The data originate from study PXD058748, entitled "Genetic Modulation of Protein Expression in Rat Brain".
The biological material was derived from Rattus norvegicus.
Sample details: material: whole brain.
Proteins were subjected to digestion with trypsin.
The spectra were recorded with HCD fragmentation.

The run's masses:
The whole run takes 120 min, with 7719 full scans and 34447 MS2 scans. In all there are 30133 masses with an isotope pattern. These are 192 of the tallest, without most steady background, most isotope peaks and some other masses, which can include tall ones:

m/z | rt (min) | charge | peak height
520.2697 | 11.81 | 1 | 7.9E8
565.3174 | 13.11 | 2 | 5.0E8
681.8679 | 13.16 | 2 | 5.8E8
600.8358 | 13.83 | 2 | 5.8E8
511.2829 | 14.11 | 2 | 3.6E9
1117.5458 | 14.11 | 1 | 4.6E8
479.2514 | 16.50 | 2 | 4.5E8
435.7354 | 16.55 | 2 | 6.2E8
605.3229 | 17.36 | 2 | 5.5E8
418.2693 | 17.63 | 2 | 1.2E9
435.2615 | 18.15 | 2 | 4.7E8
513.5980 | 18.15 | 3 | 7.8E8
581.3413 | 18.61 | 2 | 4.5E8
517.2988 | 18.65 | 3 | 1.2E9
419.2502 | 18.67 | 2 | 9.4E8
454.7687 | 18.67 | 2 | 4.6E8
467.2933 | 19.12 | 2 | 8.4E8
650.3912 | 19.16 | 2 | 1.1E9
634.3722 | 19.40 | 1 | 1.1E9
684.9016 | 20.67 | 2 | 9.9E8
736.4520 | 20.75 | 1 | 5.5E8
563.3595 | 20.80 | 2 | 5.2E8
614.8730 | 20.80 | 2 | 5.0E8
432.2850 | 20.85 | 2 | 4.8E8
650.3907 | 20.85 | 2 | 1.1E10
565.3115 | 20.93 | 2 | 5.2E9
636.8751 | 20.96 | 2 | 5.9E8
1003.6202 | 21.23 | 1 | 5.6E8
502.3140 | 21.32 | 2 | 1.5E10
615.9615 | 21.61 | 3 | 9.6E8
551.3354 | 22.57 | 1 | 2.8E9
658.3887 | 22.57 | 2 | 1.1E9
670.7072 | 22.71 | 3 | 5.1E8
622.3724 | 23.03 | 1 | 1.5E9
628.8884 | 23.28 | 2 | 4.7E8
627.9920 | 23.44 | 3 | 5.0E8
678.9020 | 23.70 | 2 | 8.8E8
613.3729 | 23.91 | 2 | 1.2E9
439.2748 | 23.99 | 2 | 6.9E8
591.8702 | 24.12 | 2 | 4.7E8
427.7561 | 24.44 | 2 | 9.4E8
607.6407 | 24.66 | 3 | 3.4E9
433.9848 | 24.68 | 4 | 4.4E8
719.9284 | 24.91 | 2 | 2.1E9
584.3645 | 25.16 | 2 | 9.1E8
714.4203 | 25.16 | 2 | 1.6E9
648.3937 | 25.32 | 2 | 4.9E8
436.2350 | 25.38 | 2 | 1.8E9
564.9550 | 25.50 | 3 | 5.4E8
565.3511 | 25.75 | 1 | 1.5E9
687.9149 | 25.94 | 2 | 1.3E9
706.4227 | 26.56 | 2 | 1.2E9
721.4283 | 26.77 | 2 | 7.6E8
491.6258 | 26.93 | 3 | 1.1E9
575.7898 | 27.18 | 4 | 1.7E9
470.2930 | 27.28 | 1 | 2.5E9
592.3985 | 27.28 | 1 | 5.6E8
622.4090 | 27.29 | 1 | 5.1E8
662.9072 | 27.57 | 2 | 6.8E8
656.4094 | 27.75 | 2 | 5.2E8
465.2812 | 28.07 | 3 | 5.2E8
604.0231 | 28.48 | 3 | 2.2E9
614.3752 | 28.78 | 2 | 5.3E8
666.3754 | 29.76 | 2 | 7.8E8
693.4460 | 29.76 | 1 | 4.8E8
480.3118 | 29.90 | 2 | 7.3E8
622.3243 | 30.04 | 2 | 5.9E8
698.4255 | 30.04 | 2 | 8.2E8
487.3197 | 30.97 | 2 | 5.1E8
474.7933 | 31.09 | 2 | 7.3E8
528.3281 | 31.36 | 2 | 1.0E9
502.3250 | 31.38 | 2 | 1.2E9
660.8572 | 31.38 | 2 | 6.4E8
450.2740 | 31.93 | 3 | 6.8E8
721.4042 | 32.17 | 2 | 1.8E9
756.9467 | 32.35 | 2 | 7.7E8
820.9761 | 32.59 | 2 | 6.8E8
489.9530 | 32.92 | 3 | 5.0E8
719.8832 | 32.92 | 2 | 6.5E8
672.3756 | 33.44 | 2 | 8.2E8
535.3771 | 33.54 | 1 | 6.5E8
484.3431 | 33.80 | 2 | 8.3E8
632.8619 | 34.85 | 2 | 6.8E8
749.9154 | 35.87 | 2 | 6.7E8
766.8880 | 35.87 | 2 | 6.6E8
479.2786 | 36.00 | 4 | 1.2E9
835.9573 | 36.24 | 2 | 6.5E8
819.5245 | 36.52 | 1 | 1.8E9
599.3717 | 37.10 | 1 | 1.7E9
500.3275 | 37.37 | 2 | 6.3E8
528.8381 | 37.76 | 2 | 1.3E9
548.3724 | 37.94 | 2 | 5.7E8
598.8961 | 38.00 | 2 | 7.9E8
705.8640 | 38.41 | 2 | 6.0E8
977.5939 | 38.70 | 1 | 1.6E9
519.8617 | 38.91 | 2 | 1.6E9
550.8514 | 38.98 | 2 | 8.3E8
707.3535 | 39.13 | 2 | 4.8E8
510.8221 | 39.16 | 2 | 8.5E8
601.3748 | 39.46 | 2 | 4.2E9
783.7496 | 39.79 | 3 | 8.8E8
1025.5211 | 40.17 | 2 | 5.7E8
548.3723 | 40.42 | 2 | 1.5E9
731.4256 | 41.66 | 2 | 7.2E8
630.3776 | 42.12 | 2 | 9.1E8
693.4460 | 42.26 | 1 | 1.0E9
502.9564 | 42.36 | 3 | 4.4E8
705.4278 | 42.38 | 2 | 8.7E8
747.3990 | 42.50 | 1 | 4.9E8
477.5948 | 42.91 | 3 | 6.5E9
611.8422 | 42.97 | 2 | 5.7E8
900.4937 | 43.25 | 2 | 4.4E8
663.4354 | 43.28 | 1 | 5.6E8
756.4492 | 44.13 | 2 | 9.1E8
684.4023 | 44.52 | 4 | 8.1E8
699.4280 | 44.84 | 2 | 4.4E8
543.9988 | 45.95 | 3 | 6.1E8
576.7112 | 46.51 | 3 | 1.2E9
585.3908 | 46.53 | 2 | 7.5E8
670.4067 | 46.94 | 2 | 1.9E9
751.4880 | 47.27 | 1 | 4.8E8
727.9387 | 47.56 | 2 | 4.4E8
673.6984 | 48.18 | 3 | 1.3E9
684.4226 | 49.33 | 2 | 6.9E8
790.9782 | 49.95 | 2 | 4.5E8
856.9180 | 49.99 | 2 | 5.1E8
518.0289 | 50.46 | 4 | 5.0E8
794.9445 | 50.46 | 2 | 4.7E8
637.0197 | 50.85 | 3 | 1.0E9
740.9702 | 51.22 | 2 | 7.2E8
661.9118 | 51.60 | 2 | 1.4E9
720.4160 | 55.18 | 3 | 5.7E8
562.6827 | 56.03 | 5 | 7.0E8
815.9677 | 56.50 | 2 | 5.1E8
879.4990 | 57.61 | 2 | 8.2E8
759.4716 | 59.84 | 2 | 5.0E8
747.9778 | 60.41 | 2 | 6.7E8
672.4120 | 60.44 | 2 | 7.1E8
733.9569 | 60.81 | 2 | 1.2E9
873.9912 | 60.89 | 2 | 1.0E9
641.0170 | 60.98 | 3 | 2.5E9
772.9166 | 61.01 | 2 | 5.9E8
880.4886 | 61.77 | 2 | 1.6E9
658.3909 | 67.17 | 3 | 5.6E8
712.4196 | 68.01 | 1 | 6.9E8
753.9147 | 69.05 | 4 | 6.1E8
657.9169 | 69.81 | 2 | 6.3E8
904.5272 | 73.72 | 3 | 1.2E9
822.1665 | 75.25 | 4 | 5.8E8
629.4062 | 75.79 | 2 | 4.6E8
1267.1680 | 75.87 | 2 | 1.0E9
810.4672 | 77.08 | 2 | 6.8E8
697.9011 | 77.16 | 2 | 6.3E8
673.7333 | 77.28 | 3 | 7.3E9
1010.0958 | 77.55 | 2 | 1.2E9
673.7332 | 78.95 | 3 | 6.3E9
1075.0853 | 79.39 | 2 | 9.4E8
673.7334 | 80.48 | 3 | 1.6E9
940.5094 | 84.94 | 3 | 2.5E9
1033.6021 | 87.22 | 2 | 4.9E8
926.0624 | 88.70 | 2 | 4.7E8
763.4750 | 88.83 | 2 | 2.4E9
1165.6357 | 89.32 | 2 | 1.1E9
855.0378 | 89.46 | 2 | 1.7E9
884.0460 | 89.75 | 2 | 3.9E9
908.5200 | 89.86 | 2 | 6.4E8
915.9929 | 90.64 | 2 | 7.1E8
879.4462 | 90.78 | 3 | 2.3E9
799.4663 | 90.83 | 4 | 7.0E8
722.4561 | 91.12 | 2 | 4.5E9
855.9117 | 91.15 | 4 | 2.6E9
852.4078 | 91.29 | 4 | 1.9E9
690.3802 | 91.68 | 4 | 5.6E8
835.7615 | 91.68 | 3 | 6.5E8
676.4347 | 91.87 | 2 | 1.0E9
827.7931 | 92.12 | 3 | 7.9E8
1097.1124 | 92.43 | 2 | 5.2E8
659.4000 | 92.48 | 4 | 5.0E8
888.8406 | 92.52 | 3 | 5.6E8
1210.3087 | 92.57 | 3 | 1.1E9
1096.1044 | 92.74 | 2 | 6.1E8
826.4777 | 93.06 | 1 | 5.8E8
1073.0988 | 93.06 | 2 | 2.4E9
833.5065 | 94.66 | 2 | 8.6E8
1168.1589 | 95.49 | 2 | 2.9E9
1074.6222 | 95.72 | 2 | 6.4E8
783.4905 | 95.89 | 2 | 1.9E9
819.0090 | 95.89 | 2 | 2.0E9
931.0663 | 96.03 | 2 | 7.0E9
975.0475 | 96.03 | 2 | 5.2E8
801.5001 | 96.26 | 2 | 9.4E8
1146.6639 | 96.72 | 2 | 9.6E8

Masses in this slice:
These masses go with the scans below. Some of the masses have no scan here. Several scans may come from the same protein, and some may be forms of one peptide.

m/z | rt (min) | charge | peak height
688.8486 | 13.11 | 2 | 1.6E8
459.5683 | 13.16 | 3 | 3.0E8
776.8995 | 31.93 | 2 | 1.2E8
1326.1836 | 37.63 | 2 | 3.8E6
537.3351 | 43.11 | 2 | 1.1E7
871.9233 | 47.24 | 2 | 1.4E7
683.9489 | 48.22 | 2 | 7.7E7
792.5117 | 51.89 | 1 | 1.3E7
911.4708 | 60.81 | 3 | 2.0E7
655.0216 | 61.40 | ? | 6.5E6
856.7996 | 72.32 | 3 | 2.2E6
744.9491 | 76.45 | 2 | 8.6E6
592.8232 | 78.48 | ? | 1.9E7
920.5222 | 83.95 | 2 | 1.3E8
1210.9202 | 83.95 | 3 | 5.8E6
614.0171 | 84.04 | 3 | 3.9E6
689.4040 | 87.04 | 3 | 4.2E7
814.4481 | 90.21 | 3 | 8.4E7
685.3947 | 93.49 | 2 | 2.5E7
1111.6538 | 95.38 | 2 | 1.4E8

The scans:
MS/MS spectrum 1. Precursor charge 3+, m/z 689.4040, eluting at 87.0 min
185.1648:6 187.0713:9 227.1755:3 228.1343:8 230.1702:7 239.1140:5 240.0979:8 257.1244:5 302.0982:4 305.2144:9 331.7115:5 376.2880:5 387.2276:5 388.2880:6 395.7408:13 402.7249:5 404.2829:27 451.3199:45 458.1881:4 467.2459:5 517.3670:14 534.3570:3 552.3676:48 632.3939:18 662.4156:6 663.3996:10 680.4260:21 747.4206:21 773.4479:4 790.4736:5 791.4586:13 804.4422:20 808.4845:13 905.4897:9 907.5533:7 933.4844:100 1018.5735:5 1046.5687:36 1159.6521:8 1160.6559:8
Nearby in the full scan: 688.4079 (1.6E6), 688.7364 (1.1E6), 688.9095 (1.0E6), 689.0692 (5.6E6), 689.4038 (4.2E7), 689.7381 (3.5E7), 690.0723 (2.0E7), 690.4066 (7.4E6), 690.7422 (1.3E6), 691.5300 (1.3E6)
Proposed sequence: [+304.2071]-VLDDGELLVQQTK[+304.2071] - 99%
Protein: Vesicle-fusing ATPase (Nsf, Q9QUL6)
Matched peaks:
933.4844	b6
552.3676	y2
451.3199	y1
1046.5687	b7
404.2829	b1
747.4206	b4
680.4260	y3
804.4422	b5
632.3939	b3
517.3670	b2
808.4845	y4
791.4586	y4-NH3
395.7408	y4-H2O++
663.3996	y3-NH3
187.0713	internal-GE
305.2144	whole tag
905.4897	a6
1160.6559	b8 M+1
1159.6521	b8
228.1343	internal-VQ
907.5533	y5
662.4156	y3-H2O
790.4736	y4-H2O
257.1244	internal-QQ
331.7115	y3-H2O++
1018.5735	a7
376.2880	a1
302.0982	internal-DGE
534.3570	y2-H2O
227.1755	internal-LL

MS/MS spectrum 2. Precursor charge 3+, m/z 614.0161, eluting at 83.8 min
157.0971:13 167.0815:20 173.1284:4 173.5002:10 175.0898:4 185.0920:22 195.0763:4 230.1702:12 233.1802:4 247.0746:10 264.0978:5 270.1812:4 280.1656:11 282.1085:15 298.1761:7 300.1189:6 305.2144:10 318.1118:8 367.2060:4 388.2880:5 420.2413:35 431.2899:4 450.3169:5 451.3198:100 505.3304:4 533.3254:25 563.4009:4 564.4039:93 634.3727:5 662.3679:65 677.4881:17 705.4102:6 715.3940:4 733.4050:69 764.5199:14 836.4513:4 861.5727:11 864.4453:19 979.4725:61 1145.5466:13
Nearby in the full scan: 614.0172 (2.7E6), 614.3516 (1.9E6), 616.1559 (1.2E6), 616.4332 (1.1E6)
Proposed sequence: [+304.2071]-DIEAMDPSILK[+304.2071] - 99%
Protein: Vesicle-fusing ATPase (Nsf, Q9QUL6)
Matched peaks:
451.3198	y1
564.4039	y2
733.4050	b4
662.3679	b3
979.4725	b6
420.2413	b1
533.3254	b2
185.0920	internal-PS
167.0815	internal-PS-H2O
864.4453	b5
677.4881	y3
282.1085	internal-DPS-H2O
764.5199	y4
157.0971	internal-PS-CO
1145.5466	b8-H2O
280.1656	internal-PSI-H2O
861.5727	y5
247.0746	internal-MD
305.2144	whole tag
318.1118	internal-AMD
298.1761	internal-PSI
705.4102	a4
300.1189	internal-DPS
634.3727	a3
505.3304	a2
715.3940	b4-H2O
431.2899	y5++
836.4513	a5

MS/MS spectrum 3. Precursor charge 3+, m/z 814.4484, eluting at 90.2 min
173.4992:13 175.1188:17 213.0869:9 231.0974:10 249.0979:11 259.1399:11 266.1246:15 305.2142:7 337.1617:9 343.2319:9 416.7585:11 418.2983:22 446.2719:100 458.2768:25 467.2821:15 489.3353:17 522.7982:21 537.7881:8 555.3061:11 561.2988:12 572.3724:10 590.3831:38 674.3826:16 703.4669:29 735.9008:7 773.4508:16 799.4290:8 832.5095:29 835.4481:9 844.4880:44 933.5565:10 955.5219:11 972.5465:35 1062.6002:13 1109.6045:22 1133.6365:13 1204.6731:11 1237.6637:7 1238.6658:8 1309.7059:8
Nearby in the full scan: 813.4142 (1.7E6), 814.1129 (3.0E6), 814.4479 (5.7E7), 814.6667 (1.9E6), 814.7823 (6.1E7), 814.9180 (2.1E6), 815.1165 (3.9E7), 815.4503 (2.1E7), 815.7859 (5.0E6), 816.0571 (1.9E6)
Proposed sequence: [+304.2071]-LATLETEAAQHQAVIDGLTR - 99%
Protein: Protein phosphatase 1 regulatory subunit 21 (Ppp1r21, F1LYZ8)
Matched peaks:
446.2719	y4
844.4880	y8
590.3831	b3
972.5465	y9
703.4669	b4
832.5095	b5
418.2983	b1
1109.6045	y10
175.1188	y1
489.3353	b2
674.3826	y6
773.4508	y7
266.1246	internal-QH
1062.6002	b7
1133.6365	b8
561.2988	y5
555.3061	y10++
955.5219	y9-NH3
1204.6731	b9
259.1399	y2-NH3
572.3724	b3-H2O
933.5565	b6
231.0974	internal-ET
213.0869	internal-ET-H2O
337.1617	internal-AQH
799.4290	b12++
1238.6658	y11 M+1
305.2142	whole tag
1237.6637	y11

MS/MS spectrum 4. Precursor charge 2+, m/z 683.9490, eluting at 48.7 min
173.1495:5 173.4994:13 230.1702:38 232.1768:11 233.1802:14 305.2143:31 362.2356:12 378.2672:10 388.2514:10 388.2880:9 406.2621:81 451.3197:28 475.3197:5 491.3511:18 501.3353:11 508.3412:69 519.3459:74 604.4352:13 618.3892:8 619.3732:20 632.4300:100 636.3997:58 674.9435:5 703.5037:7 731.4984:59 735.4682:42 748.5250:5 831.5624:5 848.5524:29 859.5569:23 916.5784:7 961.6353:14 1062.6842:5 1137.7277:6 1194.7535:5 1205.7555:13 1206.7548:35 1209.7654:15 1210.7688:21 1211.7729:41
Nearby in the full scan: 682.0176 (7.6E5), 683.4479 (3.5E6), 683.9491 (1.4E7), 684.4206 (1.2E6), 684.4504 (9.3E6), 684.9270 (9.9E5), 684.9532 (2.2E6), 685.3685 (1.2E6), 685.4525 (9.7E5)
Proposed sequence: [+304.2071]-TLLVQGK[+304.2071] - 70%
Matched peaks:
632.4300	b3
406.2621	b1
519.3459	b2
508.3412	y2
731.4984	b4
636.3997	y3
735.4682	y4
305.2143	whole tag
848.5524	y5
451.3197	y1
859.5569	b5
619.3732	y3-NH3
491.3511	a2
961.6353	y6
604.4352	a3
501.3353	b2-H2O
378.2672	a1
618.3892	y3-H2O
703.5037	a4
916.5784	b6
831.5624	a5
674.9435	p-H2O++

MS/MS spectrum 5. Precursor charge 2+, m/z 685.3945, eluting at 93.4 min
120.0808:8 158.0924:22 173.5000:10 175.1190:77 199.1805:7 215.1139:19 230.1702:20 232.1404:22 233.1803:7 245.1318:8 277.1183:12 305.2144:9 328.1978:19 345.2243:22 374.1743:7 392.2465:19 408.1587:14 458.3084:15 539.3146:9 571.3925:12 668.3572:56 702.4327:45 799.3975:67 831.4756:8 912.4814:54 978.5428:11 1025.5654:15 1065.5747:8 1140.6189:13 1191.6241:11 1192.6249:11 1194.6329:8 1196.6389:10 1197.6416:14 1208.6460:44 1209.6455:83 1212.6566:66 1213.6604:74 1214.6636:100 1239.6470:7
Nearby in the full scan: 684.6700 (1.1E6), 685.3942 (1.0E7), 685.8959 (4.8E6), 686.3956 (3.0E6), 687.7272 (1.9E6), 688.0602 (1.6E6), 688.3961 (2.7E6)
Proposed sequence: [+304.2071]-SFEMLILGR - 99%
Protein: Solute carrier family 2, facilitated glucose transporter member 1 (Slc2a1, P11167)
Matched peaks:
175.1190	y1
799.3975	b4
668.3572	b3
912.4814	b5
702.4327	y6
345.2243	y3
232.1404	y2
158.0924	y1-NH3
215.1139	y2-NH3
392.2465	b1
328.1978	y3-NH3
1025.5654	b6
458.3084	y4
408.1587	internal-FEM
571.3925	y5
277.1183	internal-FE
978.5428	y8
305.2144	whole tag
539.3146	b2
245.1318	internal-ML
120.0808	immonium F
831.4756	y7
374.1743	internal-EML

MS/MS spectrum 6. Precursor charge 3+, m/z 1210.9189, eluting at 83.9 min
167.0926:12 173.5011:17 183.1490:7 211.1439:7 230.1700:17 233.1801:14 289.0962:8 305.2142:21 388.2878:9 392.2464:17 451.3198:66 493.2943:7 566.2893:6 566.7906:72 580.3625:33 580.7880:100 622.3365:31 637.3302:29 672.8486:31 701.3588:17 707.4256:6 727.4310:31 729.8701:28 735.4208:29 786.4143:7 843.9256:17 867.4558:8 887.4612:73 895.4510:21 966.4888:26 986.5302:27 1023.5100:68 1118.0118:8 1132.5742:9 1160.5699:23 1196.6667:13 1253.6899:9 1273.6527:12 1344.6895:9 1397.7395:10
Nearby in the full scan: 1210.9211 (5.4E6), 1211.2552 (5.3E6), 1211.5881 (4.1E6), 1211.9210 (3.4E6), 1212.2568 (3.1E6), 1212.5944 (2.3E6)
Proposed sequence: [+304.2071]-STELC[+57.0215]AGHLAGGIDSC[+57.0215]QGDSGGPLVC[+57.0215]FEK[+304.2071] - 99%
Protein: Plasminogen (Plg, Q01177)
Matched peaks:
580.7880	b8++
887.4612	y4
1023.5100	b7
451.3198	y1
580.3625	y2
622.3365	b3
727.4310	y3
672.8486	b10++
637.3302	b9++
735.4208	b4
729.8701	b12++
986.5302	y5
966.4888	b6
1160.5699	b8
305.2142	whole tag
895.4510	b5
843.9256	b14++
392.2464	b1
701.3588	b11++
1196.6667	y7
1273.6527	b9
1397.7395	y10
1132.5742	a8
1344.6895	b10
1253.6899	y8
867.4558	a5
289.0962	internal-C[+57.0215]Q
493.2943	b2
211.1439	internal-PL
786.4143	b13++
183.1490	internal-PL-CO
707.4256	a4

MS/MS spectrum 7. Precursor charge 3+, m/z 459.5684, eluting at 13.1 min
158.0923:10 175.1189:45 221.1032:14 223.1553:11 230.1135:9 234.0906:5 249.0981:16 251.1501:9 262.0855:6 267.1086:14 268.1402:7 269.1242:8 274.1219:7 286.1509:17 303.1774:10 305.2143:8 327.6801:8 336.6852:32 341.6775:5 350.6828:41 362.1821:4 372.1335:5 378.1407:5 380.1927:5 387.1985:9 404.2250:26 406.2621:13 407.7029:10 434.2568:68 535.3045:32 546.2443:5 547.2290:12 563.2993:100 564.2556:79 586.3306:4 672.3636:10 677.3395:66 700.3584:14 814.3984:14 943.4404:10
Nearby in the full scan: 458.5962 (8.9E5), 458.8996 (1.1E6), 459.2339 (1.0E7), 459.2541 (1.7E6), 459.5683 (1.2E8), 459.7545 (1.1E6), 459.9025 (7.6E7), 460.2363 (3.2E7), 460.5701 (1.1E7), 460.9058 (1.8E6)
Proposed sequence: [+304.2071]-EEHLC[+57.0215]TQR - 99%
Protein: Tropomyosin alpha-3 chain (Tpm3, Q63610)
Matched peaks:
563.2993	b2
564.2556	y4
434.2568	b1
677.3395	y5
175.1189	y1
350.6828	b3++
535.3045	a2
404.2250	y3
286.1509	y2-NH3
249.0981	internal-EH-H2O
814.3984	y6
267.1086	internal-EH
700.3584	b3
406.2621	a1
547.2290	y4-NH3
223.1553	internal-HL-CO
303.1774	y2
158.0923	y1-NH3
407.7029	y6++
672.3636	a3
943.4404	y7
230.1135	internal-TQ
251.1501	internal-HL
387.1985	y3-NH3
305.2143	whole tag
274.1219	y4-NH3++
262.0855	internal-C[+57.0215]T
380.1927	internal-EHL
234.0906	internal-C[+57.0215]T-CO
341.6775	b3-H2O++
546.2443	y4-H2O
362.1821	internal-EHL-H2O

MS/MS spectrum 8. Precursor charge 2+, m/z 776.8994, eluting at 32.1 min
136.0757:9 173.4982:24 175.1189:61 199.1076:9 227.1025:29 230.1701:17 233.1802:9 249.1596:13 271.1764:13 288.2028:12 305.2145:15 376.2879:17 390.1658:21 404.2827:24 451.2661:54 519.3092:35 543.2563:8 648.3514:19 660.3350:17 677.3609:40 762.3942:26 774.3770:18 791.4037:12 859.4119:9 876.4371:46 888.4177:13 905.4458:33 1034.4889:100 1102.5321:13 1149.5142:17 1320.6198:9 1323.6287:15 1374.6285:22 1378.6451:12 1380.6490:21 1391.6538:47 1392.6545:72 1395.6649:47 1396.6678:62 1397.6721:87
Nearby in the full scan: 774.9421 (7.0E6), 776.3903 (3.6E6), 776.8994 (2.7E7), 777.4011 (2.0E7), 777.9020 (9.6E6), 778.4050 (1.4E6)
Proposed sequence: [+304.2071]-VDENNPEYLR - 99%
Protein: Alpha-adducin (Add1, Q63028)
Matched peaks:
1034.4889	y8
175.1189	y1
451.2661	y3
876.4371	b5
677.3609	y5
519.3092	b2
905.4458	y7
227.1025	internal-PE
762.3942	b4
404.2827	b1
390.1658	internal-PEY
648.3514	b3
774.3770	y6-NH3
1149.5142	y9
660.3350	y5-NH3
376.2879	a1
305.2145	whole tag
271.1764	y2-NH3
888.4177	y7-NH3
1102.5321	b7
791.4037	y6
288.2028	y2
859.4119	b5-NH3
136.0757	immonium Y
199.1076	internal-PE-CO

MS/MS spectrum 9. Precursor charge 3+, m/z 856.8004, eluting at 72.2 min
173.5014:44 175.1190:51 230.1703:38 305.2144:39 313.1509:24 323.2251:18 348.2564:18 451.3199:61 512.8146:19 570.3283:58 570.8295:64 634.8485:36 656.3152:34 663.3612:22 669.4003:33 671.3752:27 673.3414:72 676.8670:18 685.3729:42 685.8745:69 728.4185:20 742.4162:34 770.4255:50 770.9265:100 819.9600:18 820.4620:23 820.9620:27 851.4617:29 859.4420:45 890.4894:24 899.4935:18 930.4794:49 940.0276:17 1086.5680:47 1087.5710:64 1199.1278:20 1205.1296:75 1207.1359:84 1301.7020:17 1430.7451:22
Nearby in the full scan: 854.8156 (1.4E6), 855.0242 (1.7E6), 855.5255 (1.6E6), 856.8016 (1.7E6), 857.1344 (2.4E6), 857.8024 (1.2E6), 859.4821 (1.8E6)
Proposed sequence: [+304.2071]-GRPAPLQDETLGVASVPSQWR - 99%
Protein: Cytoplasmic dynein 2 intermediate chain 2 (Dync2i2, A0A0G2QC64)
Matched peaks:
673.3414	y5
685.8745	b10++ M+1
570.8295	b8++ M+1
570.3283	b8++
175.1190	y1
770.4255	b12++
930.4794	y8
1086.5680	y10
859.4420	y7
685.3729	b10++
305.2144	whole tag
634.8485	b9++
656.3152	y5-NH3
669.4003	b4-NH3
820.9620	b13++ M+2
890.4894	b15-NH3++
313.1509	internal-PSQ
820.4620	b13++ M+1
512.8146	b7++
819.9600	b13++

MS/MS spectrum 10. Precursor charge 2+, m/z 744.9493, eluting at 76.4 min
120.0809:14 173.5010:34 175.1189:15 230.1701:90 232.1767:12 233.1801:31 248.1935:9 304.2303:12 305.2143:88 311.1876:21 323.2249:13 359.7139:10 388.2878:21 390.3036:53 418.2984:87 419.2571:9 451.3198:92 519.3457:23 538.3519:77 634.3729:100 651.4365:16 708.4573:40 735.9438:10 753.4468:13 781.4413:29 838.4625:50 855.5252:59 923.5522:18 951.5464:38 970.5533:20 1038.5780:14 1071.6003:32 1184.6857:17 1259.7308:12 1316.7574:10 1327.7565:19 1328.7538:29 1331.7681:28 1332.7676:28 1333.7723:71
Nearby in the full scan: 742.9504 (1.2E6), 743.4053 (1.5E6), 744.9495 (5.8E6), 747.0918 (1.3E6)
Proposed sequence: [+304.2071]-LTDFGLSK[+304.2071] - 55%; else [+304.2071]-ITDFGLSK[+304.2071] - 40%
Protein: Ribosomal protein S6 kinase alpha-1 (Rps6ka1, Q63531) (or a close relative)
Matched peaks, taking the likeliest candidate:
634.3729	b3
451.3198	y1
305.2143	whole tag
418.2984	b1
538.3519	y2
855.5252	y5
390.3036	a1
838.4625	b5
708.4573	y4
951.5464	b6
1071.6003	y7
781.4413	b4
519.3457	b2
970.5533	y6
923.5522	a6
651.4365	y3
120.0809	immonium F
1038.5780	b7
753.4468	a4
735.9438	p-H2O++
419.2571	y5-H2O++

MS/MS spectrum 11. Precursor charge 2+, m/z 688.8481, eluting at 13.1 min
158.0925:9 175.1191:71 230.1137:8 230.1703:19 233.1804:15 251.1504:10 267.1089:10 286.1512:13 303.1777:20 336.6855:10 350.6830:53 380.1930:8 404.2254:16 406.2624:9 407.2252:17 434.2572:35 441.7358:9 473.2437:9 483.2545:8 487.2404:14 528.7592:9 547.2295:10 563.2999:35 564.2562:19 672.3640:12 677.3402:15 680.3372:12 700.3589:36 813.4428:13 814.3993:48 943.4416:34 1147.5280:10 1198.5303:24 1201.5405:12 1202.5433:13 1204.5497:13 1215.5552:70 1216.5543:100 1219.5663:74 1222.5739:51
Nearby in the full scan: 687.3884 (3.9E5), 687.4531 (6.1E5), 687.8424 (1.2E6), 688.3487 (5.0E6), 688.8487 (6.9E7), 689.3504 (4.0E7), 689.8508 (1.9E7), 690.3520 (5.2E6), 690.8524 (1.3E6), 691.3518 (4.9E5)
The same neutral mass as scan 7, at another charge and at about the same time. Recurring here: that scan's b3, y1, y2, y3, y4, y5, y6 and y7.
Proposed sequence: [+304.2071]-EEHLC[+57.0215]TQR - 99%
Protein: Tropomyosin alpha-3 chain (Tpm3, Q63610)
Matched peaks:
175.1191	y1
814.3993	y6
700.3589	b3
563.2999	b2
434.2572	b1
943.4416	y7
303.1777	y2
564.2562	y4
407.2252	b4++
404.2254	y3
677.3402	y5
487.2404	b5++
813.4428	b4
286.1512	y2-NH3
680.3372	p-NH3++
672.3640	a3
267.1089	internal-EH
547.2295	y4-NH3
251.1504	internal-HL
158.0925	y1-NH3
406.2624	a1
528.7592	b6-H2O++
380.1930	internal-EHL
230.1137	internal-TQ

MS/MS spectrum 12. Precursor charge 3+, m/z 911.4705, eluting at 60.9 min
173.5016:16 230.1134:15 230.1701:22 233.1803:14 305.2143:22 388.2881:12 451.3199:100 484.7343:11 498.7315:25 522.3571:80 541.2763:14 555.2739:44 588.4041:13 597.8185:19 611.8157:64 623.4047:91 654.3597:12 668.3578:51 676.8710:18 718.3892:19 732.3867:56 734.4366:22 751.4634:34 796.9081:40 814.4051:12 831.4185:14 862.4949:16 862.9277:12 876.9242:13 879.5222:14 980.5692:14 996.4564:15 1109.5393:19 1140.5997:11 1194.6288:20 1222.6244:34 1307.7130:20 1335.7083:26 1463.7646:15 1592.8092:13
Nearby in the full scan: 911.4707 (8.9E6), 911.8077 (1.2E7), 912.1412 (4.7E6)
Proposed sequence: [+304.2071]-MRDC[+57.0215]ELLLQEC[+57.0215]TQQTAK[+304.2071] - 99%
Protein: SEC14-like protein 2 (Sec14l2, Q99MS0)
Matched peaks:
451.3199	y1
623.4047	y3
522.3571	y2
611.8157	b7++
732.3867	b9++
668.3578	b8++
555.2739	b6++
796.9081	b10++
1222.6244	b7
751.4634	y4
1335.7083	b8
498.7315	b5++
305.2143	whole tag
734.4366	y4-NH3
1194.6288	a7
1307.7130	a8
1109.5393	b6
862.4949	y5-NH3
996.4564	b5
1463.7646	b9
230.1134	internal-TQ
879.5222	y5
980.5692	y6
1592.8092	b10
876.9242	b11++
1140.5997	y7

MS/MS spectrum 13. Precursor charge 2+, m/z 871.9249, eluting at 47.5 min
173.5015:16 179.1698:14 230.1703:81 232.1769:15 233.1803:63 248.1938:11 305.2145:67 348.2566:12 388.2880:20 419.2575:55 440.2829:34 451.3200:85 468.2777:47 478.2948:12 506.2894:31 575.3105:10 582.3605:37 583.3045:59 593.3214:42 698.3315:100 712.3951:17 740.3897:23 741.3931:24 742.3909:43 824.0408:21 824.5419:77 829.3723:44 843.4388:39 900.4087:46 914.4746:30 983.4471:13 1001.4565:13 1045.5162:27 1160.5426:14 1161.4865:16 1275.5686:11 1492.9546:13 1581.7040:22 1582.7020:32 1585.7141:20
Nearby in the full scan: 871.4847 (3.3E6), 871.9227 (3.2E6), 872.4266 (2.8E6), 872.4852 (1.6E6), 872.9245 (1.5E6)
Proposed sequence: [+304.2071]-YDDMATC[+57.0215]MK[+304.2071] - 99%
Protein: 14-3-3 protein theta (Ywhaq, P68255)
Matched peaks:
698.3315	b3
451.3200	y1
305.2145	whole tag
583.3045	b2
468.2777	b1
900.4087	b5
829.3723	b4
742.3909	y3
843.4388	y4
582.3605	y2
440.2829	a1
914.4746	y5
1045.5162	y6
1161.4865	b7
1160.5426	y7
983.4471	b6-H2O
1001.4565	b6
1275.5686	y8

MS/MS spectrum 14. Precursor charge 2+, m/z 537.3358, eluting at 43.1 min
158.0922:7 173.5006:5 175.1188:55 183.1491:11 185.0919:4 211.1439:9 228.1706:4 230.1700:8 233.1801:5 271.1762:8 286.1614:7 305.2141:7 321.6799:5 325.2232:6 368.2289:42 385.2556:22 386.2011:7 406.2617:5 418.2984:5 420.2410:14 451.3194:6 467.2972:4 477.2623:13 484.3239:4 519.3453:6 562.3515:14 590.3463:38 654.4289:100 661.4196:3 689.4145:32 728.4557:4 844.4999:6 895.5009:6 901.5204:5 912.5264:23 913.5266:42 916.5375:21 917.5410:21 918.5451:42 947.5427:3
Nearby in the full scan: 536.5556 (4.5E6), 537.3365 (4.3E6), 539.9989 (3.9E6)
Proposed sequence: [+304.2071]-DGIVPLR - 85%; else [+304.2071]-DGLVPLR - 15%
Protein: Thioredoxin-like protein 1 (Txnl1, Q920J4)
Matched peaks, taking the likeliest candidate:
654.4289	y6
175.1188	y1
368.2289	y3-NH3
590.3463	b3
689.4145	b4
385.2556	y3
562.3515	a3
420.2410	b1
477.2623	b2
183.1491	internal-PL-CO
211.1439	internal-PL
271.1762	y2-NH3
305.2141	whole tag
158.0922	y1-NH3
467.2972	y4-NH3
484.3239	y4
661.4196	a4

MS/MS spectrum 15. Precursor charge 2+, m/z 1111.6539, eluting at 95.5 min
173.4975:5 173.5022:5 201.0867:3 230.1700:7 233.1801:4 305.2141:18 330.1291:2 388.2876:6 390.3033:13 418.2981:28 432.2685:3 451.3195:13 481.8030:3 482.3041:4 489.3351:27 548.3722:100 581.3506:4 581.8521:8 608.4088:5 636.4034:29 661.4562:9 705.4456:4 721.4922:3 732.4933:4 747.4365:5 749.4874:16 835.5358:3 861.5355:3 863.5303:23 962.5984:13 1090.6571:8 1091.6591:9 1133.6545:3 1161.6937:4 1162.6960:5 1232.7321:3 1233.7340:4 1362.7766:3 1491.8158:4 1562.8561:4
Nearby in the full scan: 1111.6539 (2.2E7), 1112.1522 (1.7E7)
Proposed sequence: [+304.2071]-LAFLNVQAAEEALPK[+304.2071] - 99%
Protein: Glycerol-3-phosphate dehydrogenase, mitochondrial (Gpd2, P35571)
Matched peaks:
548.3722	y2
636.4034	b3
418.2981	b1
489.3351	b2
863.5303	b5
305.2141	whole tag
749.4874	b4
451.3195	y1
962.5984	b6
390.3033	a1
661.4562	y3
1091.6591	b7 M+1
1090.6571	b7
608.4088	a3
1162.6960	b8 M+1
732.4933	y4
1161.6937	b8
1233.7340	b9 M+1
721.4922	a4
861.5355	y5
201.0867	internal-AE
1232.7321	b9
835.5358	a5
330.1291	internal-AEE

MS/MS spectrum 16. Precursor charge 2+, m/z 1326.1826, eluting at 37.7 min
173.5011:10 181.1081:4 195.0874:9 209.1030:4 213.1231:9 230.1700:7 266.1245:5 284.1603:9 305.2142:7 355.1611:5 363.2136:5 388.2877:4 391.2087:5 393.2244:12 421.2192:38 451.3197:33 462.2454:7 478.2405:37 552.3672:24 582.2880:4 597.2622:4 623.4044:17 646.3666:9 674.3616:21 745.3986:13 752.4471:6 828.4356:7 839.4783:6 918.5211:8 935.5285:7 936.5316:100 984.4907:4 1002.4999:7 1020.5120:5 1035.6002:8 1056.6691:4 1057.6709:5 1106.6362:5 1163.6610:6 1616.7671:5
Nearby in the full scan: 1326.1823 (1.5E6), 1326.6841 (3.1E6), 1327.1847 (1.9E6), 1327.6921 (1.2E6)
Proposed sequence: [+42.0106]-AVAHGPVATSSPEQNGAVPSEATK[+304.2071] - 99%
Protein: Sodium- and chloride-dependent glycine transporter 1 (Slc6a9, P28572)
Matched peaks:
936.5316	y6
421.2192	b4
478.2405	b5
451.3197	y1
552.3672	y2
674.3616	b7
623.4044	y3
745.3986	b8
393.2244	a4
284.1603	b3
646.3666	a7
195.0874	internal-HG
213.1231	b2
918.5211	y6-H2O
1035.6002	y7
305.2142	whole tag
828.4356	b9-H2O
1002.4999	b11-H2O
839.4783	y5
752.4471	y4
1163.6610	y9
391.2087	internal-HGPV
266.1245	internal-AHG
355.1611	internal-PEQ
1616.7671	b17
1106.6362	y8
1020.5120	b11
597.2622	internal-PEQNGA
181.1081	internal-AH-CO
209.1030	internal-AH

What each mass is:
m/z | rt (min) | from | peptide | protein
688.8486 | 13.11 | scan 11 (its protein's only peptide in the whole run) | [+304.2071]-EEHLC[+57.0215]TQR | Tpm3 (rests on one peptide)
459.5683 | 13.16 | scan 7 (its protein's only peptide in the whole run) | [+304.2071]-EEHLC[+57.0215]TQR | Tpm3 (rests on one peptide)
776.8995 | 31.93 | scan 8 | [+304.2071]-VDENNPEYLR | Add1
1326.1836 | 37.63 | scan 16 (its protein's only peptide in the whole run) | [+42.0106]-AVAHGPVATSSPEQNGAVPSEATK[+304.2071] | Slc6a9 (rests on one peptide)
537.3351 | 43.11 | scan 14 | [+304.2071]-DGIVPLR | Txnl1
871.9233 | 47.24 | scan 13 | [+304.2071]-YDDMATC[+57.0215]MK[+304.2071] | Ywhaq
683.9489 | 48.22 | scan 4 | [+304.2071]-TLLVQGK[+304.2071] (uncertain) | -
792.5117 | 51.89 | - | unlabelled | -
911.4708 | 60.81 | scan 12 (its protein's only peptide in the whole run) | [+304.2071]-MRDC[+57.0215]ELLLQEC[+57.0215]TQQTAK[+304.2071] | Sec14l2 (rests on one peptide)
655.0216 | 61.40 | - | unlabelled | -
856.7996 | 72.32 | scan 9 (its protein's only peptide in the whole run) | [+304.2071]-GRPAPLQDETLGVASVPSQWR | Dync2i2 (rests on one peptide)
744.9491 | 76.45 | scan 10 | [+304.2071]-LTDFGLSK[+304.2071] (I or L uncertain) | Rps6ka1 (or a close relative)
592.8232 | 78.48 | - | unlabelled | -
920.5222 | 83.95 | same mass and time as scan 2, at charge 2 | [+304.2071]-DIEAMDPSILK[+304.2071] | Nsf
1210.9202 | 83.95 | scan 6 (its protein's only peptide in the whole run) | [+304.2071]-STELC[+57.0215]AGHLAGGIDSC[+57.0215]QGDSGGPLVC[+57.0215]FEK[+304.2071] | Plg (rests on one peptide)
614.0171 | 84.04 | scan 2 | [+304.2071]-DIEAMDPSILK[+304.2071] | Nsf
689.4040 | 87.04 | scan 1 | [+304.2071]-VLDDGELLVQQTK[+304.2071] | Nsf
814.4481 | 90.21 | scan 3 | [+304.2071]-LATLETEAAQHQAVIDGLTR | Ppp1r21
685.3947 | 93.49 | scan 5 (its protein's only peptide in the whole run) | [+304.2071]-SFEMLILGR | Slc2a1 (rests on one peptide)
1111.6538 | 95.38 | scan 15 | [+304.2071]-LAFLNVQAAEEALPK[+304.2071] | Gpd2

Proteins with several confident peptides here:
- Scans 1 and 2: 2 peptides of Vesicle-fusing ATPase (Nsf, Q9QUL6). These scans cover residues 151-161 and 517-529 of its 744 residues.